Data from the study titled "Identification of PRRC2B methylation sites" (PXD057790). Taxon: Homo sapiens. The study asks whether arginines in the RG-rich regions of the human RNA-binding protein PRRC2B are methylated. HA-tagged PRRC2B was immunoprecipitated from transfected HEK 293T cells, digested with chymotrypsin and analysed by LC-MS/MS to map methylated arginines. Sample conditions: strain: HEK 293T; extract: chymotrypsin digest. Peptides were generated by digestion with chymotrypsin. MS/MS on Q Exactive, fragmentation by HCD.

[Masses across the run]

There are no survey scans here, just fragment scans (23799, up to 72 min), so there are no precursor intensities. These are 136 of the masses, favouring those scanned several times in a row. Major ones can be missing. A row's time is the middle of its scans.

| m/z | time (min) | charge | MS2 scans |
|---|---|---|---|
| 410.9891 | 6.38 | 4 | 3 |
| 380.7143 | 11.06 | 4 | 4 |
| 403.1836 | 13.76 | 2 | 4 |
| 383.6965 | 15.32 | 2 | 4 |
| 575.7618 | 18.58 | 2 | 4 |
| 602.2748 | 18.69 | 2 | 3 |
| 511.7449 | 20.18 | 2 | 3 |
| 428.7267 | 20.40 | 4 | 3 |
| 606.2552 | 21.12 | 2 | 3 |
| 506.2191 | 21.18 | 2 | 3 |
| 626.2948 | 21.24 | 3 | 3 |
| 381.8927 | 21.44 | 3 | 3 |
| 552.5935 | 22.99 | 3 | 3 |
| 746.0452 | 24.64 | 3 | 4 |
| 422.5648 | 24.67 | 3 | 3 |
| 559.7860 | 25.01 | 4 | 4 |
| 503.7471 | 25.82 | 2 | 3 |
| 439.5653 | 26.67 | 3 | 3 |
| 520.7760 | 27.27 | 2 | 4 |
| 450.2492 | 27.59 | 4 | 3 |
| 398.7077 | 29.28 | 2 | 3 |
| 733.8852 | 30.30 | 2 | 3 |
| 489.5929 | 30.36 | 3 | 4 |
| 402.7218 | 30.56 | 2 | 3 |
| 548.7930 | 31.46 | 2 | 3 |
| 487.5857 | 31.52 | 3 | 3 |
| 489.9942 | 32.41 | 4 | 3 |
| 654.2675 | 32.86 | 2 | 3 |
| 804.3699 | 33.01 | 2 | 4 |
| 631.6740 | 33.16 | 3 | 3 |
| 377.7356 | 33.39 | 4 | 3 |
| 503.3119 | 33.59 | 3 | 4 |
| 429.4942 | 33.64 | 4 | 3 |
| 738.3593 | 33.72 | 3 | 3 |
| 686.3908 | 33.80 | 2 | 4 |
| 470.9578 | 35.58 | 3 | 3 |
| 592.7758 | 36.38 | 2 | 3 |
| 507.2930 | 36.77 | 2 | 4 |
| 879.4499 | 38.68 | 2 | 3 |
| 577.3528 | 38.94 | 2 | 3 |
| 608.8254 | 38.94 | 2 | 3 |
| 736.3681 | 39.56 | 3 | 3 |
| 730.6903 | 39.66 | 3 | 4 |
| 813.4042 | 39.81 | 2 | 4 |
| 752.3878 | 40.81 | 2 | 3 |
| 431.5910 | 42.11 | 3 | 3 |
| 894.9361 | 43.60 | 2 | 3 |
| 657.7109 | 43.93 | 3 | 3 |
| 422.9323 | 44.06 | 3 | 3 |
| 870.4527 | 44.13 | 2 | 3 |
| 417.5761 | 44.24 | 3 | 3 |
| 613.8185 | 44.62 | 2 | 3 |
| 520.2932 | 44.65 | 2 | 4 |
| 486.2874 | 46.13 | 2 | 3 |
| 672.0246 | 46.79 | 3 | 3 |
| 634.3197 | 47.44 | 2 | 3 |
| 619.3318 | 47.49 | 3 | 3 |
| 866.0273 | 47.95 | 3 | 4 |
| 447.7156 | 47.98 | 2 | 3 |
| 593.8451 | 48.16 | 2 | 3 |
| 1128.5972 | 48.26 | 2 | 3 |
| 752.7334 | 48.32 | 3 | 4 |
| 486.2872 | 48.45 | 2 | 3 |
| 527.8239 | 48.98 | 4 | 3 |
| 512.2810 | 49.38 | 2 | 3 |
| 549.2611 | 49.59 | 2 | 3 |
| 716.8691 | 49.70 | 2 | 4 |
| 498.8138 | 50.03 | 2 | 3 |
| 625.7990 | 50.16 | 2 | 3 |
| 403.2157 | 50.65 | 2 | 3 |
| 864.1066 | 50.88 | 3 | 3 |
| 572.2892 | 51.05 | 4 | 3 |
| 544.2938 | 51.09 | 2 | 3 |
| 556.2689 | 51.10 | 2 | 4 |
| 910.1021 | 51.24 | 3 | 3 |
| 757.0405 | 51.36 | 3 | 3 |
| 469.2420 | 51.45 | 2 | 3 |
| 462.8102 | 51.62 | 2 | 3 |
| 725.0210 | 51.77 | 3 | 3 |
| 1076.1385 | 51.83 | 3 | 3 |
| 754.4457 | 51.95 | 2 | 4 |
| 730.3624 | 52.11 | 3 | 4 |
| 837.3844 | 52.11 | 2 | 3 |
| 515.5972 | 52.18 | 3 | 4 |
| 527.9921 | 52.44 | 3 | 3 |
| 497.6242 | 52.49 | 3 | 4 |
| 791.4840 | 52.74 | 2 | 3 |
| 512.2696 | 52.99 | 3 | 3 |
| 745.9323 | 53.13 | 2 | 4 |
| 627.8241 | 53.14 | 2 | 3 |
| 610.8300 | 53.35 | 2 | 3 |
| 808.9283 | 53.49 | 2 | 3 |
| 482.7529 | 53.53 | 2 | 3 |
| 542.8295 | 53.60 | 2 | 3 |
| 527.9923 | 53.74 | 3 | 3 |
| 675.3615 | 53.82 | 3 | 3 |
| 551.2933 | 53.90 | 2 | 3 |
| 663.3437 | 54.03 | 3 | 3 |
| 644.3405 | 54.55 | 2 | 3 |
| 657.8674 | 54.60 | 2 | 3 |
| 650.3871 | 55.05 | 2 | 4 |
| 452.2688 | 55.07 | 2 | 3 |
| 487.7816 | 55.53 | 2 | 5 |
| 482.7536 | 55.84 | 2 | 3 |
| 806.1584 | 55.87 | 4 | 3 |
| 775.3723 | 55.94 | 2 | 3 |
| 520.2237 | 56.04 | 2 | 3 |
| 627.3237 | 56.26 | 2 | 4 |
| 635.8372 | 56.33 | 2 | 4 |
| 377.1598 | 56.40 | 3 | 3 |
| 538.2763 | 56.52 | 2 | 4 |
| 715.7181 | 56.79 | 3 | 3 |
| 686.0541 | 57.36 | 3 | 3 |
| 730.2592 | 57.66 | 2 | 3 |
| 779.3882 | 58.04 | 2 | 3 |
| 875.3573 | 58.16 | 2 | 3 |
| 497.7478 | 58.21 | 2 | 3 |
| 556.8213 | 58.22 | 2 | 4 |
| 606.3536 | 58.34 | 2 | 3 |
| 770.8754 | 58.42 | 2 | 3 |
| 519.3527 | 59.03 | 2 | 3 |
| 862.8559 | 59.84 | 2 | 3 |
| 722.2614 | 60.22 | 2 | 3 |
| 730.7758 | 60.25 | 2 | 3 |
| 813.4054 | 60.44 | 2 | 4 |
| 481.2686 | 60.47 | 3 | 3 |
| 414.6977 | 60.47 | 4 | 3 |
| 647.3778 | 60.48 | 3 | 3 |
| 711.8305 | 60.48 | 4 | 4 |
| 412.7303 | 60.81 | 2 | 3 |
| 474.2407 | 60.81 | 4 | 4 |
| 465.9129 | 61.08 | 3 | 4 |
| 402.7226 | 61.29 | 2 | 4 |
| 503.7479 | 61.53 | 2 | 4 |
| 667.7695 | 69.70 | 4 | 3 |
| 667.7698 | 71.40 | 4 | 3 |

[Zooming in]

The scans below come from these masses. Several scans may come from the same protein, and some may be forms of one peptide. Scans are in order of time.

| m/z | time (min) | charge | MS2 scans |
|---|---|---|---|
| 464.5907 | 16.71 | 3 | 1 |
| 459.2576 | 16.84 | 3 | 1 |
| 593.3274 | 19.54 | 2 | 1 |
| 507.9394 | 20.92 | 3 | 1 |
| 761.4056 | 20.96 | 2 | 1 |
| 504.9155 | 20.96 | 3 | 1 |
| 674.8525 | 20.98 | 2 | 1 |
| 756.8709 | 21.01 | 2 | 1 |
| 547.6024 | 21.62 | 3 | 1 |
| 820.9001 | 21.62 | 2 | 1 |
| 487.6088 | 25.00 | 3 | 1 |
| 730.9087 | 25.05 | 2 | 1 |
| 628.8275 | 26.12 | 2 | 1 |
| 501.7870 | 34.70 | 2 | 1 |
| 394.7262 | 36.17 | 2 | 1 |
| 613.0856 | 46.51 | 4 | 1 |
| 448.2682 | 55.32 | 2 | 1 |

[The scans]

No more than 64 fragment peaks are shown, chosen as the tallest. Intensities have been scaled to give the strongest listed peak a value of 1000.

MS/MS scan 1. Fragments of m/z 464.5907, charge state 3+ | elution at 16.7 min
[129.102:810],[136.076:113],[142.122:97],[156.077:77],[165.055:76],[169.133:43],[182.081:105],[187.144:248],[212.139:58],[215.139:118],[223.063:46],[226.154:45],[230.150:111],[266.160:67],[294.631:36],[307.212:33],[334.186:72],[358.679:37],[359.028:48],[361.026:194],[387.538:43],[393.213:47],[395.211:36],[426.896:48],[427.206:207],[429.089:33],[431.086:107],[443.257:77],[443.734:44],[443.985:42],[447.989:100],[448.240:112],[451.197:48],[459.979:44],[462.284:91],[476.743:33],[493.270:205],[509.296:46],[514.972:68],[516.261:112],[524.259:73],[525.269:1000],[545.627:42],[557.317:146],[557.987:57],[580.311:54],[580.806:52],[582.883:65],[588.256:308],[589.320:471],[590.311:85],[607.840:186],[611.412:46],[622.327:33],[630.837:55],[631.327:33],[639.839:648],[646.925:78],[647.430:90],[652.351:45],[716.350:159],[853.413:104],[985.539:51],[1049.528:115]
Match: ITKPVHKHREM[Oxidation]
Confidence in the match: 99%
Also possible: none in contention
Protein: Large ribosomal subunit protein eL15 (RPL15, P61313)
Fragment assignments:
[129.102:810] <unassigned>,[136.076:113] <unassigned>,[142.122:97] <unassigned>,[156.077:77] <unassigned>,[165.055:76] <unassigned>,[169.133:43] <unassigned>,[182.081:105] <unassigned>,[187.144:248] <a(2)>,[212.139:58] <internal-TK-H2O>,[215.139:118] <b(2)>,[223.063:46] <unassigned>,[226.154:45] <internal-KP>,[230.150:111] <internal-TK>,[266.160:67] <internal-HK>,[294.631:36] <y(4)^2>,[307.212:33] <unassigned>,[334.186:72] <internal-PVH>,[358.679:37] <y(5)^2>,[359.028:48] <unassigned>,[361.026:194] <unassigned>,[387.538:43] <unassigned>,[393.213:47] <y(9)^3>,[395.211:36] <y(6)-CH4SO^2>,[426.896:48] <y(10)^3>,[427.206:207] <y(6)^2>,[429.089:33] <unassigned>,[431.086:107] <unassigned>,[443.257:77] <precursor-CH4SO^3>,[443.734:44] <unassigned>,[443.985:42] <unassigned>,[447.989:100] <unassigned>,[448.240:112] <unassigned>,[451.197:48] <y(3)>,[459.979:44] <unassigned>,[462.284:91] <b(8)-H2O^2>,[476.743:33] <y(7)^2>,[493.270:205] <y(8)-CH4SO^2>,[509.296:46] <unassigned>,[514.972:68] <unassigned>,[516.261:112] <y(8)-H2O^2>,[524.259:73] <y(4)-CH4SO>,[525.269:1000] <y(8)^2>,[545.627:42] <unassigned>,[557.317:146] <y(9)-CH4SO^2>,[557.987:57] <unassigned>,[580.311:54] <y(9)-H2O^2>,[580.806:52] <y(9)-NH3^2>,[582.883:65] <unassigned>,[588.256:308] <y(4)>,[589.320:471] <y(9)^2>,[590.311:85] <unassigned>,[607.840:186] <y(10)-CH4SO^2>,[611.412:46] <unassigned>,[622.327:33] <unassigned>,[630.837:55] <y(10)-H2O^2>,[631.327:33] <y(10)-NH3^2>,[639.839:648] <y(10)^2>,[646.925:78] <unassigned>,[647.430:90] <unassigned>,[652.351:45] <y(5)-CH4SO>,[716.350:159] <y(5)>,[853.413:104] <y(6)>,[985.539:51] <y(8)-CH4SO>,[1049.528:115] <y(8)>

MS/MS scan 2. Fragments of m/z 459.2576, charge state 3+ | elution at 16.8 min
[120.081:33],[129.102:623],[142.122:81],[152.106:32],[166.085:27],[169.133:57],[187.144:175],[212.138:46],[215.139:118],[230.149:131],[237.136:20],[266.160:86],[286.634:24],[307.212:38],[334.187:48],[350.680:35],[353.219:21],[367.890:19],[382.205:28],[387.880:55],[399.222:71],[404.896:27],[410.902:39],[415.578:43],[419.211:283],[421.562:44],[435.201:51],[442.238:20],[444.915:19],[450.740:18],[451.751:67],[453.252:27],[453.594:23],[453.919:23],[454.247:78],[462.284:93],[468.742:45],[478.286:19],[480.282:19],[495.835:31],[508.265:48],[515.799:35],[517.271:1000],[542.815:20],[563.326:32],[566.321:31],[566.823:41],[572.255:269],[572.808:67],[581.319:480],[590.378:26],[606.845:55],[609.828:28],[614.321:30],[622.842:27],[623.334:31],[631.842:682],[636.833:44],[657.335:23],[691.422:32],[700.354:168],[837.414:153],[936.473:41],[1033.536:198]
Relative to scan 1, the neutral mass is about 16.00 Da lighter. Recurring here: that scan's b(2). Shifted by that mass, divided by the ion's charge: scan 1's y(3) to 435.201, y(4) to 572.255, y(4)^2 to 286.634, y(5) to 700.354, y(5)^2 to 350.680.
Match: ITKPVHKHREM
Confidence in the match: 99%
Also possible: none in contention
Protein: Large ribosomal subunit protein eL15 (RPL15, P61313)
Fragment assignments:
[120.081:33] <unassigned>,[129.102:623] <unassigned>,[142.122:81] <unassigned>,[152.106:32] <unassigned>,[166.085:27] <unassigned>,[169.133:57] <unassigned>,[187.144:175] <a(2)>,[212.138:46] <internal-TK-H2O>,[215.139:118] <b(2)>,[230.149:131] <internal-TK>,[237.136:20] <internal-VH>,[266.160:86] <internal-HK>,[286.634:24] <y(4)^2>,[307.212:38] <unassigned>,[334.187:48] <internal-PVH>,[350.680:35] <y(5)^2>,[353.219:21] <unassigned>,[367.890:19] <unassigned>,[382.205:28] <unassigned>,[387.880:55] <y(9)^3>,[399.222:71] <unassigned>,[404.896:27] <unassigned>,[410.902:39] <unassigned>,[415.578:43] <unassigned>,[419.211:283] <y(6)^2>,[421.562:44] <y(10)^3>,[435.201:51] <y(3)>,[442.238:20] <unassigned>,[444.915:19] <unassigned>,[450.740:18] <unassigned>,[451.751:67] <unassigned>,[453.252:27] <precursor-H2O^3>,[453.594:23] <unassigned>,[453.919:23] <unassigned>,[454.247:78] <unassigned>,[462.284:93] <b(8)-H2O^2>,[468.742:45] <y(7)^2>,[478.286:19] <unassigned>,[480.282:19] <unassigned>,[495.835:31] <unassigned>,[508.265:48] <y(8)-H2O^2>,[515.799:35] <unassigned>,[517.271:1000] <y(8)^2>,[542.815:20] <unassigned>,[563.326:32] <unassigned>,[566.321:31] <unassigned>,[566.823:41] <unassigned>,[572.255:269] <y(4)>,[572.808:67] <y(9)-NH3^2>,[581.319:480] <y(9)^2>,[590.378:26] <unassigned>,[606.845:55] <unassigned>,[609.828:28] <unassigned>,[614.321:30] <unassigned>,[622.842:27] <y(10)-H2O^2>,[623.334:31] <y(10)-NH3^2>,[631.842:682] <y(10)^2>,[636.833:44] <unassigned>,[657.335:23] <unassigned>,[691.422:32] <unassigned>,[700.354:168] <y(5)>,[837.414:153] <y(6)>,[936.473:41] <y(7)>,[1033.536:198] <y(8)>

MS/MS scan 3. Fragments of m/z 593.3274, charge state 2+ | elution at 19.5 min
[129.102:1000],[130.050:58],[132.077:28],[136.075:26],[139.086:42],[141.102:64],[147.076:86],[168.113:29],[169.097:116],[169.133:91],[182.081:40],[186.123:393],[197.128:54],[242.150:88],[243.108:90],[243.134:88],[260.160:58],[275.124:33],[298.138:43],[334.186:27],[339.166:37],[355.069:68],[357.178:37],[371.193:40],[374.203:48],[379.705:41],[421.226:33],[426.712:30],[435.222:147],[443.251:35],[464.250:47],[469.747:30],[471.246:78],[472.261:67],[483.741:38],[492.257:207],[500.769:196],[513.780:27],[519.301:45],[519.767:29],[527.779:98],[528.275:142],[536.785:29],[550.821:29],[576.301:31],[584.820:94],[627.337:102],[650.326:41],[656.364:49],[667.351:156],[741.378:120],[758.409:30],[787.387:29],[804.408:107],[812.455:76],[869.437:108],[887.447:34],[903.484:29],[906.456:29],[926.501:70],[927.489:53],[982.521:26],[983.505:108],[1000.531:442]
Match: GKPVHHGVNQL
Confidence in the match: 99%
Also possible: none in contention
Protein: Large ribosomal subunit protein eL15 (RPL15, P61313)
Fragment assignments:
[129.102:1000] <unassigned>,[130.050:58] <unassigned>,[132.077:28] <unassigned>,[136.075:26] <unassigned>,[139.086:42] <unassigned>,[141.102:64] <unassigned>,[147.076:86] <unassigned>,[168.113:29] <b(2)-H2O>,[169.097:116] <b(2)-NH3>,[169.133:91] <internal-PV-CO>,[182.081:40] <unassigned>,[186.123:393] <b(2)>,[197.128:54] <internal-PV>,[242.150:88] <y(2)-H2O>,[243.108:90] <internal-NQ>,[243.134:88] <y(2)-NH3>,[260.160:58] <y(2)>,[275.124:33] <internal-HH>,[298.138:43] <unassigned>,[334.186:27] <internal-PVH>,[339.166:37] <unassigned>,[355.069:68] <unassigned>,[357.178:37] <y(3)-NH3>,[371.193:40] <unassigned>,[374.203:48] <y(3)>,[379.705:41] <unassigned>,[421.226:33] <unassigned>,[426.712:30] <unassigned>,[435.222:147] <unassigned>,[443.251:35] <unassigned>,[464.250:47] <unassigned>,[469.747:30] <unassigned>,[471.246:78] <internal-PVHH>,[472.261:67] <unassigned>,[483.741:38] <unassigned>,[492.257:207] <y(9)-NH3^2>,[500.769:196] <y(9)^2>,[513.780:27] <unassigned>,[519.301:45] <b(5)>,[519.767:29] <unassigned>,[527.779:98] <b(10)^2>,[528.275:142] <unassigned>,[536.785:29] <unassigned>,[550.821:29] <unassigned>,[576.301:31] <unassigned>,[584.820:94] <precursor-NH3^2>,[627.337:102] <internal-PVHHGV>,[650.326:41] <y(6)-NH3>,[656.364:49] <b(6)>,[667.351:156] <y(6)>,[741.378:120] <unassigned>,[758.409:30] <unassigned>,[787.387:29] <y(7)-NH3>,[804.408:107] <y(7)>,[812.455:76] <b(8)>,[869.437:108] <unassigned>,[887.447:34] <unassigned>,[903.484:29] <y(8)>,[906.456:29] <unassigned>,[926.501:70] <b(9)>,[927.489:53] <unassigned>,[982.521:26] <unassigned>,[983.505:108] <y(9)-NH3>,[1000.531:442] <y(9)>

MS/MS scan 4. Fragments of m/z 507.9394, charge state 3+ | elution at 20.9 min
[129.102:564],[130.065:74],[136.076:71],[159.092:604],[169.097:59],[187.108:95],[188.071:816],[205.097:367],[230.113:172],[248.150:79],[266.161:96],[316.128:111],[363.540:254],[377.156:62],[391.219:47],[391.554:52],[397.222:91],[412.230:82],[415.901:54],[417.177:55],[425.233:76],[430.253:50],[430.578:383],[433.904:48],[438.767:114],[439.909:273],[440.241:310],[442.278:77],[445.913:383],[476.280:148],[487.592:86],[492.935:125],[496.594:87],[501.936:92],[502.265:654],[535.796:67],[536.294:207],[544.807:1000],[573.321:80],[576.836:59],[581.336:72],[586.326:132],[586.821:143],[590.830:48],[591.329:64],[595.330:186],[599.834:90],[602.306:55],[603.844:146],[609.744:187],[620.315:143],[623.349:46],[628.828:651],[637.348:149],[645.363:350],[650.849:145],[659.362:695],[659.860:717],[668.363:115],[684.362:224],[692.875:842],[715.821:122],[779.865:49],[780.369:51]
Match: HKAIRRNPDTQW
Confidence in the match: 99%
Also possible: none in contention
Protein: Large ribosomal subunit protein eL15 (RPL15, P61313)
Fragment assignments:
[129.102:564] <unassigned>,[130.065:74] <unassigned>,[136.076:71] <unassigned>,[159.092:604] <imm. W>,[169.097:59] <unassigned>,[187.108:95] <unassigned>,[188.071:816] <unassigned>,[205.097:367] <y(1)>,[230.113:172] <internal-TQ>,[248.150:79] <b(2)-H2O>,[266.161:96] <b(2)>,[316.128:111] <y(2)-NH3>,[363.540:254] <unassigned>,[377.156:62] <unassigned>,[391.219:47] <unassigned>,[391.554:52] <unassigned>,[397.222:91] <unassigned>,[412.230:82] <unassigned>,[415.901:54] <unassigned>,[417.177:55] <y(3)-NH3>,[425.233:76] <unassigned>,[430.253:50] <b(7)-NH3^2>,[430.578:383] <unassigned>,[433.904:48] <unassigned>,[438.767:114] <b(7)^2>,[439.909:273] <unassigned>,[440.241:310] <unassigned>,[442.278:77] <unassigned>,[445.913:383] <unassigned>,[476.280:148] <unassigned>,[487.592:86] <unassigned>,[492.935:125] <unassigned>,[496.594:87] <unassigned>,[501.936:92] <precursor-H2O^3>,[502.265:654] <precursor-NH3^3>,[535.796:67] <unassigned>,[536.294:207] <b(9)-NH3^2>,[544.807:1000] <b(9)^2>,[573.321:80] <unassigned>,[576.836:59] <unassigned>,[581.336:72] <unassigned>,[586.326:132] <b(10)-H2O^2>,[586.821:143] <b(10)-NH3^2>,[590.830:48] <unassigned>,[591.329:64] <unassigned>,[595.330:186] <b(10)^2>,[599.834:90] <unassigned>,[602.306:55] <unassigned>,[603.844:146] <unassigned>,[609.744:187] <unassigned>,[620.315:143] <y(10)-NH3^2>,[623.349:46] <unassigned>,[628.828:651] <y(10)^2>,[637.348:149] <unassigned>,[645.363:350] <unassigned>,[650.849:145] <b(11)-NH3^2>,[659.362:695] <b(11)^2>,[659.860:717] <b(11)^2 M+1>,[668.363:115] <unassigned>,[684.362:224] <y(11)-NH3^2>,[692.875:842] <y(11)^2>,[715.821:122] <unassigned>,[779.865:49] <unassigned>,[780.369:51] <unassigned>

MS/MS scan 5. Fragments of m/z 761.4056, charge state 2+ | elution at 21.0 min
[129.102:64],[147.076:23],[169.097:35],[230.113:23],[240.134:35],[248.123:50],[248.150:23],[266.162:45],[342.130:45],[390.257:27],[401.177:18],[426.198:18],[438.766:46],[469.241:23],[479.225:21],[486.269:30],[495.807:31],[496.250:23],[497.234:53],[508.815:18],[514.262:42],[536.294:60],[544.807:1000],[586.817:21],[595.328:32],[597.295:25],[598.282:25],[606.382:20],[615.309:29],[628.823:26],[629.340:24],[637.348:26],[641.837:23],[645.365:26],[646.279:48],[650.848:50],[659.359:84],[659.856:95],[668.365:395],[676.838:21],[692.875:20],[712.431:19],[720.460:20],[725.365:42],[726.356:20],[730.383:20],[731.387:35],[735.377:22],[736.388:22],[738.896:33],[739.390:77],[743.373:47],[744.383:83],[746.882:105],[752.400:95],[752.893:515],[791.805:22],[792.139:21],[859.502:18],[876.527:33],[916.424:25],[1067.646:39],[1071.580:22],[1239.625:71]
Same neutral mass as scan 4, in a different charge state and at about the same time. Recurring here: that scan's b(2), b(7)^2, b(9)^2, b(10)^2, b(11)^2, y(10)^2 and y(11)^2.
Match: HKAIRRNPDTQW
Confidence in the match: 99%
Also possible: none in contention
Protein: Large ribosomal subunit protein eL15 (RPL15, P61313)
Fragment assignments:
[129.102:64] <unassigned>,[147.076:23] <unassigned>,[169.097:35] <unassigned>,[230.113:23] <internal-TQ>,[240.134:35] <unassigned>,[248.123:50] <unassigned>,[248.150:23] <b(2)-H2O>,[266.162:45] <b(2)>,[342.130:45] <unassigned>,[390.257:27] <unassigned>,[401.177:18] <unassigned>,[426.198:18] <unassigned>,[438.766:46] <b(7)^2>,[469.241:23] <unassigned>,[479.225:21] <unassigned>,[486.269:30] <unassigned>,[495.807:31] <unassigned>,[496.250:23] <unassigned>,[497.234:53] <unassigned>,[508.815:18] <unassigned>,[514.262:42] <unassigned>,[536.294:60] <b(9)-NH3^2>,[544.807:1000] <b(9)^2>,[586.817:21] <b(10)-NH3^2>,[595.328:32] <b(10)^2>,[597.295:25] <unassigned>,[598.282:25] <unassigned>,[606.382:20] <b(5)>,[615.309:29] <unassigned>,[628.823:26] <y(10)^2>,[629.340:24] <unassigned>,[637.348:26] <unassigned>,[641.837:23] <unassigned>,[645.365:26] <unassigned>,[646.279:48] <y(5)>,[650.848:50] <b(11)-NH3^2>,[659.359:84] <b(11)^2>,[659.856:95] <b(11)^2 M+1>,[668.365:395] <unassigned>,[676.838:21] <unassigned>,[692.875:20] <y(11)^2>,[712.431:19] <unassigned>,[720.460:20] <unassigned>,[725.365:42] <unassigned>,[726.356:20] <unassigned>,[730.383:20] <unassigned>,[731.387:35] <unassigned>,[735.377:22] <unassigned>,[736.388:22] <unassigned>,[738.896:33] <unassigned>,[739.390:77] <unassigned>,[743.373:47] <unassigned>,[744.383:83] <unassigned>,[746.882:105] <unassigned>,[752.400:95] <precursor-H2O^2>,[752.893:515] <precursor-NH3^2>,[791.805:22] <unassigned>,[792.139:21] <unassigned>,[859.502:18] <b(7)-NH3>,[876.527:33] <b(7)>,[916.424:25] <y(7)>,[1067.646:39] <unassigned>,[1071.580:22] <b(9)-NH3>,[1239.625:71] <y(10)-NH3>

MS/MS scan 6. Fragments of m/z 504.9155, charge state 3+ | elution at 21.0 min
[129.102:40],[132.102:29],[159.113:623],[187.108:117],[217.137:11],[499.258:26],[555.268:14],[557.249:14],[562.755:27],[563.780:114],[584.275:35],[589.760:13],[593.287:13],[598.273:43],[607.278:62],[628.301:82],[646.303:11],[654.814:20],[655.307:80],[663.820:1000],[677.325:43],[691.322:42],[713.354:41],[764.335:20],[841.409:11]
Match: SVAEERAGRHC[Carbamidomethyl]GAL
Confidence in the match: 99%
Also possible: none in contention
Protein: Large ribosomal subunit protein eL15 (RPL15, P61313)
Fragment assignments:
[129.102:40] <unassigned>,[132.102:29] <y(1)>,[159.113:623] <a(2)>,[187.108:117] <b(2)>,[217.137:11] <unassigned>,[499.258:26] <y(9)^2>,[555.268:14] <y(10)-NH3^2>,[557.249:14] <y(5)>,[562.755:27] <unassigned>,[563.780:114] <y(10)^2>,[584.275:35] <unassigned>,[589.760:13] <unassigned>,[593.287:13] <unassigned>,[598.273:43] <unassigned>,[607.278:62] <unassigned>,[628.301:82] <y(11)^2>,[646.303:11] <unassigned>,[654.814:20] <y(12)-H2O^2>,[655.307:80] <b(6)-NH3>,[663.820:1000] <y(12)^2>,[677.325:43] <unassigned>,[691.322:42] <b(13)^2>,[713.354:41] <y(6)>,[764.335:20] <unassigned>,[841.409:11] <y(8)>

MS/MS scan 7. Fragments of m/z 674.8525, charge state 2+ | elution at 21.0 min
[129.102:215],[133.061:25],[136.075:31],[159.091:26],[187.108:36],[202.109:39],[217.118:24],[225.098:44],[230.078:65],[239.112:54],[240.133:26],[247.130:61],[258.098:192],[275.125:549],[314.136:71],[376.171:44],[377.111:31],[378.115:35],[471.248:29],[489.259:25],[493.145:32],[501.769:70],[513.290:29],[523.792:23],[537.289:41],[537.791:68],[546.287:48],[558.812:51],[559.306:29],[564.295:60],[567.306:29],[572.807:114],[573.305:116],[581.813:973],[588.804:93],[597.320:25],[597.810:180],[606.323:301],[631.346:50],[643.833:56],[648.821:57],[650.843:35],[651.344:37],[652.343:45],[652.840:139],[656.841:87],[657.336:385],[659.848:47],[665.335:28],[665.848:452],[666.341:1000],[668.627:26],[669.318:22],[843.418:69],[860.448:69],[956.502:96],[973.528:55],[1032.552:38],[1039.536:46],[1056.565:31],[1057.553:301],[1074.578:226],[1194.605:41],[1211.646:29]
Match: HHTIGGSRRAAW
Confidence in the match: 99%
Also possible: none in contention
Protein: Large ribosomal subunit protein eL15 (RPL15, P61313)
Fragment assignments:
[129.102:215] <unassigned>,[133.061:25] <unassigned>,[136.075:31] <unassigned>,[159.091:26] <imm. W>,[187.108:36] <unassigned>,[202.109:39] <unassigned>,[217.118:24] <unassigned>,[225.098:44] <unassigned>,[230.078:65] <unassigned>,[239.112:54] <internal-HT>,[240.133:26] <unassigned>,[247.130:61] <a(2)>,[258.098:192] <unassigned>,[275.125:549] <b(2)>,[314.136:71] <unassigned>,[376.171:44] <b(3)>,[377.111:31] <unassigned>,[378.115:35] <unassigned>,[471.248:29] <b(4)-H2O>,[489.259:25] <b(4)>,[493.145:32] <unassigned>,[501.769:70] <b(9)^2>,[513.290:29] <unassigned>,[523.792:23] <unassigned>,[537.289:41] <b(10)^2>,[537.791:68] <y(10)^2>,[546.287:48] <unassigned>,[558.812:51] <unassigned>,[559.306:29] <unassigned>,[564.295:60] <b(11)-NH3^2>,[567.306:29] <unassigned>,[572.807:114] <b(11)^2>,[573.305:116] <b(11)^2 M+1>,[581.813:973] <unassigned>,[588.804:93] <unassigned>,[597.320:25] <y(11)-H2O^2>,[597.810:180] <y(11)-NH3^2>,[606.323:301] <y(11)^2>,[631.346:50] <unassigned>,[643.833:56] <unassigned>,[648.821:57] <unassigned>,[650.843:35] <unassigned>,[651.344:37] <unassigned>,[652.343:45] <unassigned>,[652.840:139] <unassigned>,[656.841:87] <unassigned>,[657.336:385] <unassigned>,[659.848:47] <unassigned>,[665.335:28] <unassigned>,[665.848:452] <precursor-H2O^2>,[666.341:1000] <precursor-NH3^2>,[668.627:26] <unassigned>,[669.318:22] <unassigned>,[843.418:69] <y(8)-NH3>,[860.448:69] <y(8)>,[956.502:96] <y(9)-NH3>,[973.528:55] <y(9)>,[1032.552:38] <unassigned>,[1039.536:46] <unassigned>,[1056.565:31] <unassigned>,[1057.553:301] <y(10)-NH3>,[1074.578:226] <y(10)>,[1194.605:41] <y(11)-NH3>,[1211.646:29] <y(11)>

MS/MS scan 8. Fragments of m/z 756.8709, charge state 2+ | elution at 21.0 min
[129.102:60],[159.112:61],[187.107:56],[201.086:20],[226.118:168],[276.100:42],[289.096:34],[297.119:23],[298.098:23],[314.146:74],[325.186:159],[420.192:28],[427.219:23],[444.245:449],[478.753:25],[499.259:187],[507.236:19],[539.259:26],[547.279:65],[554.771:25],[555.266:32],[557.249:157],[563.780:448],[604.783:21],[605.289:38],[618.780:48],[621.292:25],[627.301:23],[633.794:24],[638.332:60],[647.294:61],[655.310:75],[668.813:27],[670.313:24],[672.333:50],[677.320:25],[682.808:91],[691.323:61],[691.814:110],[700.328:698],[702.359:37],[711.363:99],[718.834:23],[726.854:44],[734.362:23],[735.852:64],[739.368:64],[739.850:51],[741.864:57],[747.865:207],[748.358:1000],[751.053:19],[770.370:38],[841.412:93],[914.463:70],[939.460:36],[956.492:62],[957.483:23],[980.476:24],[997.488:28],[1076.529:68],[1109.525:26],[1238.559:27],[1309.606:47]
The same neutral mass as scan 6, at another charge and at about the same time. The peaks in common include scan 6's b(2), b(13)^2, y(5), y(8), y(9)^2 and y(10)^2.
Match: SVAEERAGRHC[Carbamidomethyl]GAL
Confidence in the match: 99%
Also possible: none in contention
Protein: Large ribosomal subunit protein eL15 (RPL15, P61313)
Fragment assignments:
[129.102:60] <unassigned>,[159.112:61] <a(2)>,[187.107:56] <b(2)>,[201.086:20] <internal-AE>,[226.118:168] <unassigned>,[276.100:42] <unassigned>,[289.096:34] <internal-C[Carbamidomethyl]GA>,[297.119:23] <unassigned>,[298.098:23] <internal-HC[Carbamidomethyl]>,[314.146:74] <unassigned>,[325.186:159] <unassigned>,[420.192:28] <y(4)>,[427.219:23] <unassigned>,[444.245:449] <unassigned>,[478.753:25] <b(9)^2>,[499.259:187] <y(9)^2>,[507.236:19] <unassigned>,[539.259:26] <unassigned>,[547.279:65] <b(10)^2>,[554.771:25] <y(10)-H2O^2>,[555.266:32] <y(10)-NH3^2>,[557.249:157] <y(5)>,[563.780:448] <y(10)^2>,[604.783:21] <unassigned>,[605.289:38] <unassigned>,[618.780:48] <b(11)-NH3^2>,[621.292:25] <unassigned>,[627.301:23] <b(11)^2>,[633.794:24] <unassigned>,[638.332:60] <unassigned>,[647.294:61] <b(12)-NH3^2>,[655.310:75] <b(6)-NH3>,[668.813:27] <unassigned>,[670.313:24] <unassigned>,[672.333:50] <b(6)>,[677.320:25] <unassigned>,[682.808:91] <b(13)-NH3^2>,[691.323:61] <b(13)^2>,[691.814:110] <unassigned>,[700.328:698] <unassigned>,[702.359:37] <unassigned>,[711.363:99] <unassigned>,[718.834:23] <unassigned>,[726.854:44] <unassigned>,[734.362:23] <unassigned>,[735.852:64] <unassigned>,[739.368:64] <unassigned>,[739.850:51] <unassigned>,[741.864:57] <unassigned>,[747.865:207] <precursor-H2O^2>,[748.358:1000] <precursor-NH3^2>,[751.053:19] <unassigned>,[770.370:38] <y(7)>,[841.412:93] <y(8)>,[914.463:70] <unassigned>,[939.460:36] <b(9)-NH3>,[956.492:62] <b(9)>,[957.483:23] <unassigned>,[980.476:24] <y(9)-NH3>,[997.488:28] <unassigned>,[1076.529:68] <b(10)-NH3>,[1109.525:26] <y(10)-NH3>,[1238.559:27] <y(11)-NH3>,[1309.606:47] <y(12)-NH3>

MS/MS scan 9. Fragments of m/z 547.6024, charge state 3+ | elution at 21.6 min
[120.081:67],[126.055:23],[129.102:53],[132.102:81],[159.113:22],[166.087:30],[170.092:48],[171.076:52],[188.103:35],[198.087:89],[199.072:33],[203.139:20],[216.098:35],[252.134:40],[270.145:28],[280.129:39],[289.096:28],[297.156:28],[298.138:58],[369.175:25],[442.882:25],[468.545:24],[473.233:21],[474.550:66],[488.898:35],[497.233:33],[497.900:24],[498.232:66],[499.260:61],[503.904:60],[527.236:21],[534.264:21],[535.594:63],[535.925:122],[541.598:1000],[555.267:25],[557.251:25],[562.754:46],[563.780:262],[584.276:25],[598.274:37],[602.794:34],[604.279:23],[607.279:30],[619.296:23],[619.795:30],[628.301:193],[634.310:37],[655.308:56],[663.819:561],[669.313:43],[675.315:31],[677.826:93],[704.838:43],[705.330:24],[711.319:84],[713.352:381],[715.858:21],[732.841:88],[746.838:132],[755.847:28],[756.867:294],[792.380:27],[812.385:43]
Relative to scan 8, the neutral mass is about 128.06 Da heavier. Shared peaks include that scan's y(5), y(9)^2 and y(10)^2.
Match: QSVAEERAGRHC[Carbamidomethyl]GAL
Confidence in the match: 99%
Also possible: none in contention
Protein: Large ribosomal subunit protein eL15 (RPL15, P61313)
Fragment assignments:
[120.081:67] <unassigned>,[126.055:23] <unassigned>,[129.102:53] <unassigned>,[132.102:81] <y(1)>,[159.113:22] <unassigned>,[166.087:30] <unassigned>,[170.092:48] <unassigned>,[171.076:52] <unassigned>,[188.103:35] <a(2)>,[198.087:89] <b(2)-H2O>,[199.072:33] <b(2)-NH3>,[203.139:20] <y(2)>,[216.098:35] <b(2)>,[252.134:40] <unassigned>,[270.145:28] <unassigned>,[280.129:39] <unassigned>,[289.096:28] <internal-C[Carbamidomethyl]GA>,[297.156:28] <b(3)-H2O>,[298.138:58] <b(3)-NH3>,[369.175:25] <b(4)-NH3>,[442.882:25] <y(12)^3>,[468.545:24] <unassigned>,[473.233:21] <unassigned>,[474.550:66] <unassigned>,[488.898:35] <unassigned>,[497.233:33] <b(5)-H2O>,[497.900:24] <unassigned>,[498.232:66] <unassigned>,[499.260:61] <y(9)^2>,[503.904:60] <unassigned>,[527.236:21] <unassigned>,[534.264:21] <b(10)-NH3^2>,[535.594:63] <unassigned>,[535.925:122] <unassigned>,[541.598:1000] <precursor-H2O^3>,[555.267:25] <y(10)-NH3^2>,[557.251:25] <y(5)>,[562.754:46] <unassigned>,[563.780:262] <y(10)^2>,[584.276:25] <unassigned>,[598.274:37] <unassigned>,[602.794:34] <b(11)-NH3^2>,[604.279:23] <unassigned>,[607.279:30] <unassigned>,[619.296:23] <y(11)-H2O^2>,[619.795:30] <y(11)-H2O^2 M+1>,[628.301:193] <y(11)^2>,[634.310:37] <unassigned>,[655.308:56] <y(12)-NH3^2>,[663.819:561] <y(12)^2>,[669.313:43] <unassigned>,[675.315:31] <unassigned>,[677.826:93] <unassigned>,[704.838:43] <y(13)-NH3^2>,[705.330:24] <unassigned>,[711.319:84] <b(13)-NH3^2>,[713.352:381] <y(6)>,[715.858:21] <unassigned>,[732.841:88] <unassigned>,[746.838:132] <b(14)-NH3^2>,[755.847:28] <unassigned>,[756.867:294] <y(14)^2>,[792.380:27] <unassigned>,[812.385:43] <unassigned>

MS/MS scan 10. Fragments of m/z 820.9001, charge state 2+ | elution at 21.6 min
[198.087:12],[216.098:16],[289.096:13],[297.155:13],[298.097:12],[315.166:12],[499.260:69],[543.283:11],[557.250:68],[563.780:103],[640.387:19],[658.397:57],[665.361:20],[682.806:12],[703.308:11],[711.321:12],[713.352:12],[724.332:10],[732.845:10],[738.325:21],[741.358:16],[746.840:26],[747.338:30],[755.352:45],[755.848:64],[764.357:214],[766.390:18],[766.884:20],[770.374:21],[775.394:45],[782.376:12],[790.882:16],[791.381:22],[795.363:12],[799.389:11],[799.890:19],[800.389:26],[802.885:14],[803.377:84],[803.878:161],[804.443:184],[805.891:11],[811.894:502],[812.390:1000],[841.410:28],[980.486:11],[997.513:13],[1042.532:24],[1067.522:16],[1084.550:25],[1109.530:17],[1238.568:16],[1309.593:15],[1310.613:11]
Same neutral mass as scan 9, in a different charge state and at about the same time. Recurring here: that scan's b(2), y(5), y(6), y(9)^2 and y(10)^2.
Match: QSVAEERAGRHC[Carbamidomethyl]GAL
Confidence in the match: 99%
Also possible: none in contention
Protein: Large ribosomal subunit protein eL15 (RPL15, P61313)
Fragment assignments:
[198.087:12] <b(2)-H2O>,[216.098:16] <b(2)>,[289.096:13] <internal-C[Carbamidomethyl]GA>,[297.155:13] <b(3)-H2O>,[298.097:12] <internal-HC[Carbamidomethyl]>,[315.166:12] <b(3)>,[499.260:69] <y(9)^2>,[543.283:11] <unassigned>,[557.250:68] <y(5)>,[563.780:103] <y(10)^2>,[640.387:19] <unassigned>,[658.397:57] <unassigned>,[665.361:20] <unassigned>,[682.806:12] <b(12)-NH3^2>,[703.308:11] <unassigned>,[711.321:12] <b(13)-NH3^2>,[713.352:12] <y(6)>,[724.332:10] <unassigned>,[732.845:10] <unassigned>,[738.325:21] <unassigned>,[741.358:16] <unassigned>,[746.840:26] <b(14)-NH3^2>,[747.338:30] <b(14)-NH3^2 M+1>,[755.352:45] <b(14)^2>,[755.848:64] <b(14)^2 M+1>,[764.357:214] <unassigned>,[766.390:18] <unassigned>,[766.884:20] <unassigned>,[770.374:21] <y(7)>,[775.394:45] <unassigned>,[782.376:12] <b(7)-H2O>,[790.882:16] <unassigned>,[791.381:22] <unassigned>,[795.363:12] <unassigned>,[799.389:11] <unassigned>,[799.890:19] <unassigned>,[800.389:26] <b(7)>,[802.885:14] <unassigned>,[803.377:84] <unassigned>,[803.878:161] <unassigned>,[804.443:184] <unassigned>,[805.891:11] <unassigned>,[811.894:502] <precursor-H2O^2>,[812.390:1000] <precursor-NH3^2>,[841.410:28] <y(8)>,[980.486:11] <y(9)-NH3>,[997.513:13] <y(9)>,[1042.532:24] <unassigned>,[1067.522:16] <b(10)-NH3>,[1084.550:25] <b(10)>,[1109.530:17] <y(10)-NH3>,[1238.568:16] <y(11)-NH3>,[1309.593:15] <unassigned>,[1310.613:11] <unassigned>

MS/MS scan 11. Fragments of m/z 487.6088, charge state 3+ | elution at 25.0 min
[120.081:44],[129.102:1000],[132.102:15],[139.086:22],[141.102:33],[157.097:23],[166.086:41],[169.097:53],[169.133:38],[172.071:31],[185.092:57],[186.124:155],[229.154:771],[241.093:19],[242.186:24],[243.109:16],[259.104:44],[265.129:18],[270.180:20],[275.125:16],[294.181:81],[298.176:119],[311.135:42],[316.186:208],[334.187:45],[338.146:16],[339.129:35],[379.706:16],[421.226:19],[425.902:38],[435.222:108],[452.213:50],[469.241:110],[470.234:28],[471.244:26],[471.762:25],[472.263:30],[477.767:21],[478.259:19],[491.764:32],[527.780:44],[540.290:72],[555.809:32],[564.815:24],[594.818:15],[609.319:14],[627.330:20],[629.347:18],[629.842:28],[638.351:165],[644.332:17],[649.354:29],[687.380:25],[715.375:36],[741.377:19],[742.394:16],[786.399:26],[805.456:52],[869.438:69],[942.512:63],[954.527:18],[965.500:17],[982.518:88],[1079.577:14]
Against scan 3, this peptide measures about 275.16 Da heavier. Recurring here: that scan's b(2) and b(10)^2. Shifted by that mass, divided by the ion's charge: that scan's y(6) to 942.512 (y(8) here), y(7) to 1079.577 (y(9) here), y(9)^2 to 638.351 (y(11)^2 here).
Match: GKPVHHGVNQLKF
Confidence in the match: 99%
Also possible: none in contention
Protein: Large ribosomal subunit protein eL15 (RPL15, P61313)
Fragment assignments:
[120.081:44] <imm. F>,[129.102:1000] <unassigned>,[132.102:15] <unassigned>,[139.086:22] <unassigned>,[141.102:33] <unassigned>,[157.097:23] <unassigned>,[166.086:41] <y(1)>,[169.097:53] <b(2)-NH3>,[169.133:38] <unassigned>,[172.071:31] <unassigned>,[185.092:57] <unassigned>,[186.124:155] <b(2)>,[229.154:771] <unassigned>,[241.093:19] <unassigned>,[242.186:24] <unassigned>,[243.109:16] <unassigned>,[259.104:44] <unassigned>,[265.129:18] <unassigned>,[270.180:20] <unassigned>,[275.125:16] <unassigned>,[294.181:81] <y(2)>,[298.176:119] <unassigned>,[311.135:42] <unassigned>,[316.186:208] <unassigned>,[334.187:45] <unassigned>,[338.146:16] <unassigned>,[339.129:35] <unassigned>,[379.706:16] <unassigned>,[421.226:19] <unassigned>,[425.902:38] <y(11)^3>,[435.222:108] <unassigned>,[452.213:50] <unassigned>,[469.241:110] <unassigned>,[470.234:28] <unassigned>,[471.244:26] <unassigned>,[471.762:25] <y(8)^2>,[472.263:30] <y(8)^2 M+1>,[477.767:21] <unassigned>,[478.259:19] <unassigned>,[491.764:32] <unassigned>,[527.780:44] <b(10)^2>,[540.290:72] <y(9)^2>,[555.809:32] <unassigned>,[564.815:24] <unassigned>,[594.818:15] <unassigned>,[609.319:14] <unassigned>,[627.330:20] <unassigned>,[629.347:18] <unassigned>,[629.842:28] <y(11)-NH3^2>,[638.351:165] <y(11)^2>,[644.332:17] <unassigned>,[649.354:29] <unassigned>,[687.380:25] <unassigned>,[715.375:36] <unassigned>,[741.377:19] <unassigned>,[742.394:16] <unassigned>,[786.399:26] <unassigned>,[805.456:52] <y(7)>,[869.438:69] <unassigned>,[942.512:63] <y(8)>,[954.527:18] <unassigned>,[965.500:17] <unassigned>,[982.518:88] <unassigned>,[1079.577:14] <y(9)>

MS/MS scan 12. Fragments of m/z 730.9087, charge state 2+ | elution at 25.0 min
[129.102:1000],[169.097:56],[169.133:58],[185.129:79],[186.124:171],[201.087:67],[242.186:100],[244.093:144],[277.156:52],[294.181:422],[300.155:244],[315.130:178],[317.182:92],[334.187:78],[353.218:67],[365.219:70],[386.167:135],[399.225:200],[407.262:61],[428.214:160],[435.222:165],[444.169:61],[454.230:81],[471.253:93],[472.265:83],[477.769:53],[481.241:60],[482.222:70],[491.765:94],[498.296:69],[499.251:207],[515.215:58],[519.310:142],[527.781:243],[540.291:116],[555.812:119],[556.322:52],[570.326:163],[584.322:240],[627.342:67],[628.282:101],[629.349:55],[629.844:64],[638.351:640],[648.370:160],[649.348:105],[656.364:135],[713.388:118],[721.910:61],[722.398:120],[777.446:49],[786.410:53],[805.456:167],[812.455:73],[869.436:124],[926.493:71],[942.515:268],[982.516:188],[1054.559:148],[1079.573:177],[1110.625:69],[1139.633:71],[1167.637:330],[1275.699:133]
Same neutral mass as scan 11, at another charge and at about the same time. Shared peaks include that scan's b(2), b(10)^2, y(2), y(7), y(8), y(9), y(9)^2 and y(11)^2.
Match: GKPVHHGVNQLKF
Confidence in the match: 99%
Also possible: none in contention
Protein: Large ribosomal subunit protein eL15 (RPL15, P61313)
Fragment assignments:
[129.102:1000] <unassigned>,[169.097:56] <b(2)-NH3>,[169.133:58] <unassigned>,[185.129:79] <unassigned>,[186.124:171] <b(2)>,[201.087:67] <unassigned>,[242.186:100] <internal-LK>,[244.093:144] <unassigned>,[277.156:52] <y(2)-NH3>,[294.181:422] <y(2)>,[300.155:244] <unassigned>,[315.130:178] <unassigned>,[317.182:92] <unassigned>,[334.187:78] <internal-PVH>,[353.218:67] <unassigned>,[365.219:70] <b(4)-NH3>,[386.167:135] <unassigned>,[399.225:200] <unassigned>,[407.262:61] <y(3)>,[428.214:160] <unassigned>,[435.222:165] <unassigned>,[444.169:61] <unassigned>,[454.230:81] <unassigned>,[471.253:93] <unassigned>,[472.265:83] <unassigned>,[477.769:53] <unassigned>,[481.241:60] <unassigned>,[482.222:70] <unassigned>,[491.765:94] <unassigned>,[498.296:69] <unassigned>,[499.251:207] <unassigned>,[515.215:58] <unassigned>,[519.310:142] <unassigned>,[527.781:243] <b(10)^2>,[540.291:116] <y(9)^2>,[555.812:119] <unassigned>,[556.322:52] <unassigned>,[570.326:163] <unassigned>,[584.322:240] <b(11)^2>,[627.342:67] <unassigned>,[628.282:101] <unassigned>,[629.349:55] <unassigned>,[629.844:64] <y(11)-NH3^2>,[638.351:640] <y(11)^2>,[648.370:160] <b(12)^2>,[649.348:105] <unassigned>,[656.364:135] <b(6)>,[713.388:118] <b(7)>,[721.910:61] <precursor-H2O^2>,[722.398:120] <precursor-NH3^2>,[777.446:49] <unassigned>,[786.410:53] <unassigned>,[805.456:167] <y(7)>,[812.455:73] <b(8)>,[869.436:124] <unassigned>,[926.493:71] <b(9)>,[942.515:268] <y(8)>,[982.516:188] <unassigned>,[1054.559:148] <b(10)>,[1079.573:177] <y(9)>,[1110.625:69] <unassigned>,[1139.633:71] <unassigned>,[1167.637:330] <b(11)>,[1275.699:133] <y(11)>

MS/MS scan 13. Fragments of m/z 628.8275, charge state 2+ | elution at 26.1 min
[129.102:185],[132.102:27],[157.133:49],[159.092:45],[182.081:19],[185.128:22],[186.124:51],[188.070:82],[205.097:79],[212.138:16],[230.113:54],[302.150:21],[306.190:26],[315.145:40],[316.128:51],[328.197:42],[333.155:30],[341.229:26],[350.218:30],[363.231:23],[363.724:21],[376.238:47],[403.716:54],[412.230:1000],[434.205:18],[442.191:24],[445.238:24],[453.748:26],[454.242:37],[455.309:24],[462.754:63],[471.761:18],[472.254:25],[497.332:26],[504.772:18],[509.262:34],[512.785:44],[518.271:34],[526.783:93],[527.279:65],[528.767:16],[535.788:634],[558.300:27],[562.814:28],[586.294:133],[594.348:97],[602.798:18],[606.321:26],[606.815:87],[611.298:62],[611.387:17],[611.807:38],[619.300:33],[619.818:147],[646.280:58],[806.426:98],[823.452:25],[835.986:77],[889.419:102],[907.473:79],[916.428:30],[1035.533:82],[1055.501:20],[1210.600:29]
Against scan 4, the neutral mass is about 265.16 Da lighter. Shared peaks include scan 4's y(1). Shifted by that mass, divided by the ion's charge: that scan's b(7)^2 to 306.190 (b(5)^2 here), b(9)^2 to 412.230 (b(7)^2 here), b(10)^2 to 462.754 (b(8)^2 here), b(11)^2 to 526.783 (b(9)^2 here).
Match: AIRRNPDTQW
Confidence in the match: 99%
Also possible: none in contention
Protein: Large ribosomal subunit protein eL15 (RPL15, P61313)
Fragment assignments:
[129.102:185] <unassigned>,[132.102:27] <unassigned>,[157.133:49] <a(2)>,[159.092:45] <imm. W>,[182.081:19] <unassigned>,[185.128:22] <b(2)>,[186.124:51] <unassigned>,[188.070:82] <unassigned>,[205.097:79] <y(1)>,[212.138:16] <unassigned>,[230.113:54] <internal-TQ>,[302.150:21] <unassigned>,[306.190:26] <b(5)^2>,[315.145:40] <y(2)-H2O>,[316.128:51] <y(2)-NH3>,[328.197:42] <unassigned>,[333.155:30] <y(2)>,[341.229:26] <b(3)>,[350.218:30] <unassigned>,[363.231:23] <unassigned>,[363.724:21] <unassigned>,[376.238:47] <unassigned>,[403.716:54] <b(7)-NH3^2>,[412.230:1000] <b(7)^2>,[434.205:18] <y(3)>,[442.191:24] <internal-PDTQ>,[445.238:24] <unassigned>,[453.748:26] <b(8)-H2O^2>,[454.242:37] <b(8)-NH3^2>,[455.309:24] <unassigned>,[462.754:63] <b(8)^2>,[471.761:18] <unassigned>,[472.254:25] <unassigned>,[497.332:26] <b(4)>,[504.772:18] <unassigned>,[509.262:34] <unassigned>,[512.785:44] <unassigned>,[518.271:34] <b(9)-NH3^2>,[526.783:93] <b(9)^2>,[527.279:65] <unassigned>,[528.767:16] <unassigned>,[535.788:634] <unassigned>,[558.300:27] <unassigned>,[562.814:28] <unassigned>,[586.294:133] <unassigned>,[594.348:97] <b(5)-NH3>,[602.798:18] <unassigned>,[606.321:26] <unassigned>,[606.815:87] <unassigned>,[611.298:62] <unassigned>,[611.387:17] <unassigned>,[611.807:38] <unassigned>,[619.300:33] <unassigned>,[619.818:147] <precursor-H2O^2>,[646.280:58] <y(5)>,[806.426:98] <b(7)-NH3>,[823.452:25] <b(7)>,[835.986:77] <unassigned>,[889.419:102] <unassigned>,[907.473:79] <b(8)-NH3>,[916.428:30] <y(7)>,[1035.533:82] <b(9)-NH3>,[1055.501:20] <y(8)-NH3>,[1210.600:29] <unassigned>

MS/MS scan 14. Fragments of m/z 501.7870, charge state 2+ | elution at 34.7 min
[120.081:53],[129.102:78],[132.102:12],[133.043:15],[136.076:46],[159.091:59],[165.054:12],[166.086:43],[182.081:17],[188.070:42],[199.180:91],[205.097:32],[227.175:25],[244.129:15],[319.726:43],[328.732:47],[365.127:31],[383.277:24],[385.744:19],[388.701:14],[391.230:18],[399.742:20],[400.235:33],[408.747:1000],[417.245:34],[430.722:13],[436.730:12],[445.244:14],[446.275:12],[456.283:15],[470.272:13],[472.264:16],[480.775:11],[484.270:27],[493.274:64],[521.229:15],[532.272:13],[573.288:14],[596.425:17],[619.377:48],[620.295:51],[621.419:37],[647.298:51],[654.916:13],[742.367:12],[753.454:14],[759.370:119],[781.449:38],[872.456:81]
Match: LLRVRC[Carbamidomethyl]W
Confidence in the match: 99%
Also possible: none in contention
Protein: Large ribosomal subunit protein eL15 (RPL15, P61313)
Fragment assignments:
[120.081:53] <unassigned>,[129.102:78] <unassigned>,[132.102:12] <unassigned>,[133.043:15] <imm. C(cam)>,[136.076:46] <unassigned>,[159.091:59] <imm. W>,[165.054:12] <unassigned>,[166.086:43] <unassigned>,[182.081:17] <unassigned>,[188.070:42] <unassigned>,[199.180:91] <a(2)>,[205.097:32] <y(1)>,[227.175:25] <b(2)>,[244.129:15] <unassigned>,[319.726:43] <b(5)^2>,[328.732:47] <unassigned>,[365.127:31] <y(2)>,[383.277:24] <b(3)>,[385.744:19] <unassigned>,[388.701:14] <y(5)^2>,[391.230:18] <b(6)-NH3^2>,[399.742:20] <b(6)^2>,[400.235:33] <unassigned>,[408.747:1000] <unassigned>,[417.245:34] <unassigned>,[430.722:13] <unassigned>,[436.730:12] <y(6)-NH3^2>,[445.244:14] <y(6)^2>,[446.275:12] <unassigned>,[456.283:15] <unassigned>,[470.272:13] <unassigned>,[472.264:16] <unassigned>,[480.775:11] <unassigned>,[484.270:27] <unassigned>,[493.274:64] <precursor-NH3^2>,[521.229:15] <y(3)>,[532.272:13] <unassigned>,[573.288:14] <unassigned>,[596.425:17] <unassigned>,[619.377:48] <unassigned>,[620.295:51] <y(4)>,[621.419:37] <b(5)-NH3>,[647.298:51] <unassigned>,[654.916:13] <unassigned>,[742.367:12] <unassigned>,[753.454:14] <unassigned>,[759.370:119] <y(5)-NH3>,[781.449:38] <b(6)-NH3>,[872.456:81] <y(6)-NH3>

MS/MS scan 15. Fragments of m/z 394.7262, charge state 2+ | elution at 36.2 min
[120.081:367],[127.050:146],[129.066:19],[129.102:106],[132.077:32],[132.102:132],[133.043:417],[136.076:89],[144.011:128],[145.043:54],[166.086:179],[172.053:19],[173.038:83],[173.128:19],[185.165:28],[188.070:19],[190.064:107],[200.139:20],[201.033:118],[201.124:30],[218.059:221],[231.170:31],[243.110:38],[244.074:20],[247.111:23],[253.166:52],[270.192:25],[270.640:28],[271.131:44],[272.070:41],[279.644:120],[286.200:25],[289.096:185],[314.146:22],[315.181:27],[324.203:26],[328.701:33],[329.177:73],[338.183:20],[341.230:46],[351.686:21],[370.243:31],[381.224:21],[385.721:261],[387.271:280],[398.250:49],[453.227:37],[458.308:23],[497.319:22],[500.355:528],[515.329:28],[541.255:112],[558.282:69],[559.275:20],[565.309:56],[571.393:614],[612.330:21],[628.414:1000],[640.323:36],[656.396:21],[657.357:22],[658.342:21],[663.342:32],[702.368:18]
Match: C[Carbamidomethyl]GALRVL
Confidence in the match: 99%
Also possible: none in contention
Protein: Large ribosomal subunit protein eL15 (RPL15, P61313)
Fragment assignments:
[120.081:367] <unassigned>,[127.050:146] <unassigned>,[129.066:19] <internal-GA>,[129.102:106] <unassigned>,[132.077:32] <unassigned>,[132.102:132] <y(1)>,[133.043:417] <a(1)>,[136.076:89] <unassigned>,[144.011:128] <unassigned>,[145.043:54] <unassigned>,[166.086:179] <unassigned>,[172.053:19] <unassigned>,[173.038:83] <unassigned>,[173.128:19] <unassigned>,[185.165:28] <unassigned>,[188.070:19] <unassigned>,[190.064:107] <a(2)>,[200.139:20] <unassigned>,[201.033:118] <unassigned>,[201.124:30] <unassigned>,[218.059:221] <b(2)>,[231.170:31] <y(2)>,[243.110:38] <unassigned>,[244.074:20] <unassigned>,[247.111:23] <unassigned>,[253.166:52] <unassigned>,[270.192:25] <internal-LR>,[270.640:28] <b(5)-H2O^2>,[271.131:44] <b(5)-NH3^2>,[272.070:41] <unassigned>,[279.644:120] <b(5)^2>,[286.200:25] <y(5)^2>,[289.096:185] <b(3)>,[314.146:22] <unassigned>,[315.181:27] <unassigned>,[324.203:26] <unassigned>,[328.701:33] <unassigned>,[329.177:73] <b(6)^2>,[338.183:20] <unassigned>,[341.230:46] <internal-ALR>,[351.686:21] <unassigned>,[370.243:31] <y(3)-NH3>,[381.224:21] <unassigned>,[385.721:261] <precursor-H2O^2>,[387.271:280] <y(3)>,[398.250:49] <internal-GALR>,[453.227:37] <unassigned>,[458.308:23] <unassigned>,[497.319:22] <unassigned>,[500.355:528] <y(4)>,[515.329:28] <unassigned>,[541.255:112] <b(5)-NH3>,[558.282:69] <b(5)>,[559.275:20] <unassigned>,[565.309:56] <unassigned>,[571.393:614] <y(5)>,[612.330:21] <unassigned>,[628.414:1000] <y(6)>,[640.323:36] <b(6)-NH3>,[656.396:21] <unassigned>,[657.357:22] <unassigned>,[658.342:21] <unassigned>,[663.342:32] <unassigned>,[702.368:18] <unassigned>

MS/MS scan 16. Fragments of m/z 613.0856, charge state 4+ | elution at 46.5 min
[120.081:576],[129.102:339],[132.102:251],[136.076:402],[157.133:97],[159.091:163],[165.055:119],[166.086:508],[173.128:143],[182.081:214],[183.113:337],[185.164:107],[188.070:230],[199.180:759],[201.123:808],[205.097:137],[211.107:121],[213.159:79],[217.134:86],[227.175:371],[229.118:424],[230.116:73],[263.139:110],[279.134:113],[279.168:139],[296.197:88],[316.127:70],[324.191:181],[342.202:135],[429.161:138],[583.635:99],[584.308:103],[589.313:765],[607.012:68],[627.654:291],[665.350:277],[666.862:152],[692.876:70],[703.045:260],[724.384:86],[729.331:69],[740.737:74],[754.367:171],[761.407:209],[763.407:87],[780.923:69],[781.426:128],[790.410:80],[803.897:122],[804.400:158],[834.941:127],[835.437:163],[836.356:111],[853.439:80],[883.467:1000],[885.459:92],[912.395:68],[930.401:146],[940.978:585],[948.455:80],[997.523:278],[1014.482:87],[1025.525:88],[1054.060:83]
Match: EVILIDPFHKAIRRNPDTQW isolated at M+1
Confidence in the match: 90%
Also possible: none in contention
Protein: Large ribosomal subunit protein eL15 (RPL15, P61313)
Fragment assignments:
[120.081:576] <imm. F>,[129.102:339] <unassigned>,[132.102:251] <unassigned>,[136.076:402] <unassigned>,[157.133:97] <unassigned>,[159.091:163] <imm. W>,[165.055:119] <unassigned>,[166.086:508] <unassigned>,[173.128:143] <unassigned>,[182.081:214] <unassigned>,[183.113:337] <unassigned>,[185.164:107] <internal-VI-CO>,[188.070:230] <unassigned>,[199.180:759] <internal-IL-CO>,[201.123:808] <a(2)>,[205.097:137] <y(1)>,[211.107:121] <b(2)-H2O>,[213.159:79] <internal-VI>,[217.134:86] <unassigned>,[227.175:371] <internal-IL>,[229.118:424] <b(2)>,[230.116:73] <internal-TQ>,[263.139:110] <unassigned>,[279.134:113] <unassigned>,[279.168:139] <unassigned>,[296.197:88] <unassigned>,[316.127:70] <y(2)-NH3>,[324.191:181] <b(3)-H2O>,[342.202:135] <b(3)>,[429.161:138] <unassigned>,[583.635:99] <unassigned>,[584.308:103] <y(9)-H2O^2>,[589.313:765] <y(14)^3>,[607.012:68] <unassigned>,[627.654:291] <y(15)^3>,[665.350:277] <y(16)^3>,[666.862:152] <unassigned>,[692.876:70] <y(11)^2>,[703.045:260] <y(17)^3>,[724.384:86] <unassigned>,[729.331:69] <unassigned>,[740.737:74] <y(18)^3>,[754.367:171] <unassigned>,[761.407:209] <y(12)^2>,[763.407:87] <unassigned>,[780.923:69] <unassigned>,[781.426:128] <unassigned>,[790.410:80] <unassigned>,[803.897:122] <unassigned>,[804.400:158] <unassigned>,[834.941:127] <y(13)^2>,[835.437:163] <y(13)^2 M+1>,[836.356:111] <unassigned>,[853.439:80] <unassigned>,[883.467:1000] <y(14)^2>,[885.459:92] <unassigned>,[912.395:68] <unassigned>,[930.401:146] <unassigned>,[940.978:585] <y(15)^2>,[948.455:80] <unassigned>,[997.523:278] <y(16)^2>,[1014.482:87] <unassigned>,[1025.525:88] <unassigned>,[1054.060:83] <y(17)^2>

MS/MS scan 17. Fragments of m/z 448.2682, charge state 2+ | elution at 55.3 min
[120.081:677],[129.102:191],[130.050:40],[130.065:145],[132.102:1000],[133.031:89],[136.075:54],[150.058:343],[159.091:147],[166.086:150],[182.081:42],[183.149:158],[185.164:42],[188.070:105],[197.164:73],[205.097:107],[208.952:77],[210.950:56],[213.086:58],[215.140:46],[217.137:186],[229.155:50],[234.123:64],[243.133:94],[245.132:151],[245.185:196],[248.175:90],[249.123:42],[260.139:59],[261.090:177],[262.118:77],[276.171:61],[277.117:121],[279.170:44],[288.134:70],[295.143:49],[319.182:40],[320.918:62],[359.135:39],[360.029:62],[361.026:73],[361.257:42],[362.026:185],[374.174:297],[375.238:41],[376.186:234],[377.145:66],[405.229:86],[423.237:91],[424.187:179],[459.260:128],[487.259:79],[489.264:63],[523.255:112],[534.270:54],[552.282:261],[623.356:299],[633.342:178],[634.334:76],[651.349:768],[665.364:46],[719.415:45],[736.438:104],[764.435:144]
Match: KFFEVIL
Confidence in the match: 90%
Also possible: none in contention
Protein: Large ribosomal subunit protein eL15 (RPL15, P61313)
Fragment assignments:
[120.081:677] <imm. F>,[129.102:191] <unassigned>,[130.050:40] <unassigned>,[130.065:145] <unassigned>,[132.102:1000] <y(1)>,[133.031:89] <unassigned>,[136.075:54] <unassigned>,[150.058:343] <unassigned>,[159.091:147] <unassigned>,[166.086:150] <unassigned>,[182.081:42] <unassigned>,[183.149:158] <unassigned>,[185.164:42] <unassigned>,[188.070:105] <unassigned>,[197.164:73] <unassigned>,[205.097:107] <unassigned>,[208.952:77] <unassigned>,[210.950:56] <unassigned>,[213.086:58] <unassigned>,[215.140:46] <unassigned>,[217.137:186] <unassigned>,[229.155:50] <unassigned>,[234.123:64] <unassigned>,[243.133:94] <unassigned>,[245.132:151] <unassigned>,[245.185:196] <y(2)>,[248.175:90] <a(2)>,[249.123:42] <internal-FE-CO>,[260.139:59] <unassigned>,[261.090:177] <unassigned>,[262.118:77] <unassigned>,[276.171:61] <b(2)>,[277.117:121] <internal-FE>,[279.170:44] <unassigned>,[288.134:70] <unassigned>,[295.143:49] <internal-FF>,[319.182:40] <unassigned>,[320.918:62] <unassigned>,[359.135:39] <unassigned>,[360.029:62] <unassigned>,[361.026:73] <unassigned>,[361.257:42] <unassigned>,[362.026:185] <unassigned>,[374.174:297] <unassigned>,[375.238:41] <unassigned>,[376.186:234] <internal-FEV>,[377.145:66] <unassigned>,[405.229:86] <b(3)-H2O>,[423.237:91] <b(3)>,[424.187:179] <internal-FFE>,[459.260:128] <unassigned>,[487.259:79] <unassigned>,[489.264:63] <unassigned>,[523.255:112] <internal-FFEV>,[534.270:54] <b(4)-H2O>,[552.282:261] <b(4)>,[623.356:299] <a(5)>,[633.342:178] <b(5)-H2O>,[634.334:76] <unassigned>,[651.349:768] <b(5)>,[665.364:46] <unassigned>,[719.415:45] <unassigned>,[736.438:104] <a(6)>,[764.435:144] <b(6)>

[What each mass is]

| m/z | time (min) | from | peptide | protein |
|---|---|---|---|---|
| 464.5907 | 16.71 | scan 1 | ITKPVHKHREM[Oxidation] | RPL15 |
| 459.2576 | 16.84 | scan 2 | ITKPVHKHREM | RPL15 |
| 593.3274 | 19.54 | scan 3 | GKPVHHGVNQL | RPL15 |
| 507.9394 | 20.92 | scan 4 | HKAIRRNPDTQW | RPL15 |
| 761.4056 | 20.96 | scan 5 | HKAIRRNPDTQW | RPL15 |
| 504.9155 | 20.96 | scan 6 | SVAEERAGRHC[Carbamidomethyl]GAL | RPL15 |
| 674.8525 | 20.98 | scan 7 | HHTIGGSRRAAW | RPL15 |
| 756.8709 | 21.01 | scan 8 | SVAEERAGRHC[Carbamidomethyl]GAL | RPL15 |
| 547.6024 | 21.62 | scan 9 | QSVAEERAGRHC[Carbamidomethyl]GAL | RPL15 |
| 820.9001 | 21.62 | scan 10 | QSVAEERAGRHC[Carbamidomethyl]GAL | RPL15 |
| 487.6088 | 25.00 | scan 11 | GKPVHHGVNQLKF | RPL15 |
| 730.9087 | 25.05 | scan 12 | GKPVHHGVNQLKF | RPL15 |
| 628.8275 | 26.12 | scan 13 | AIRRNPDTQW | RPL15 |
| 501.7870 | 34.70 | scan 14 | LLRVRC[Carbamidomethyl]W | RPL15 |
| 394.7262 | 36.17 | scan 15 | C[Carbamidomethyl]GALRVL | RPL15 |
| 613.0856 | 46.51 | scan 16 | EVILIDPFHKAIRRNPDTQW isolated at M+1 | RPL15 |
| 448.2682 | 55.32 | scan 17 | KFFEVIL | RPL15 |

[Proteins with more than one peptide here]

- Scans 1, 2, 3, 4, 5, 6, 7, 8, 9, 10, 11, 12, 13, 14, 15, 16 and 17: 12 peptides of Large ribosomal subunit protein eL15 (RPL15, P61313). These scans cover residues 22-28, 82-94, 99-116, 128-161 and 181-192 of its 204 residues.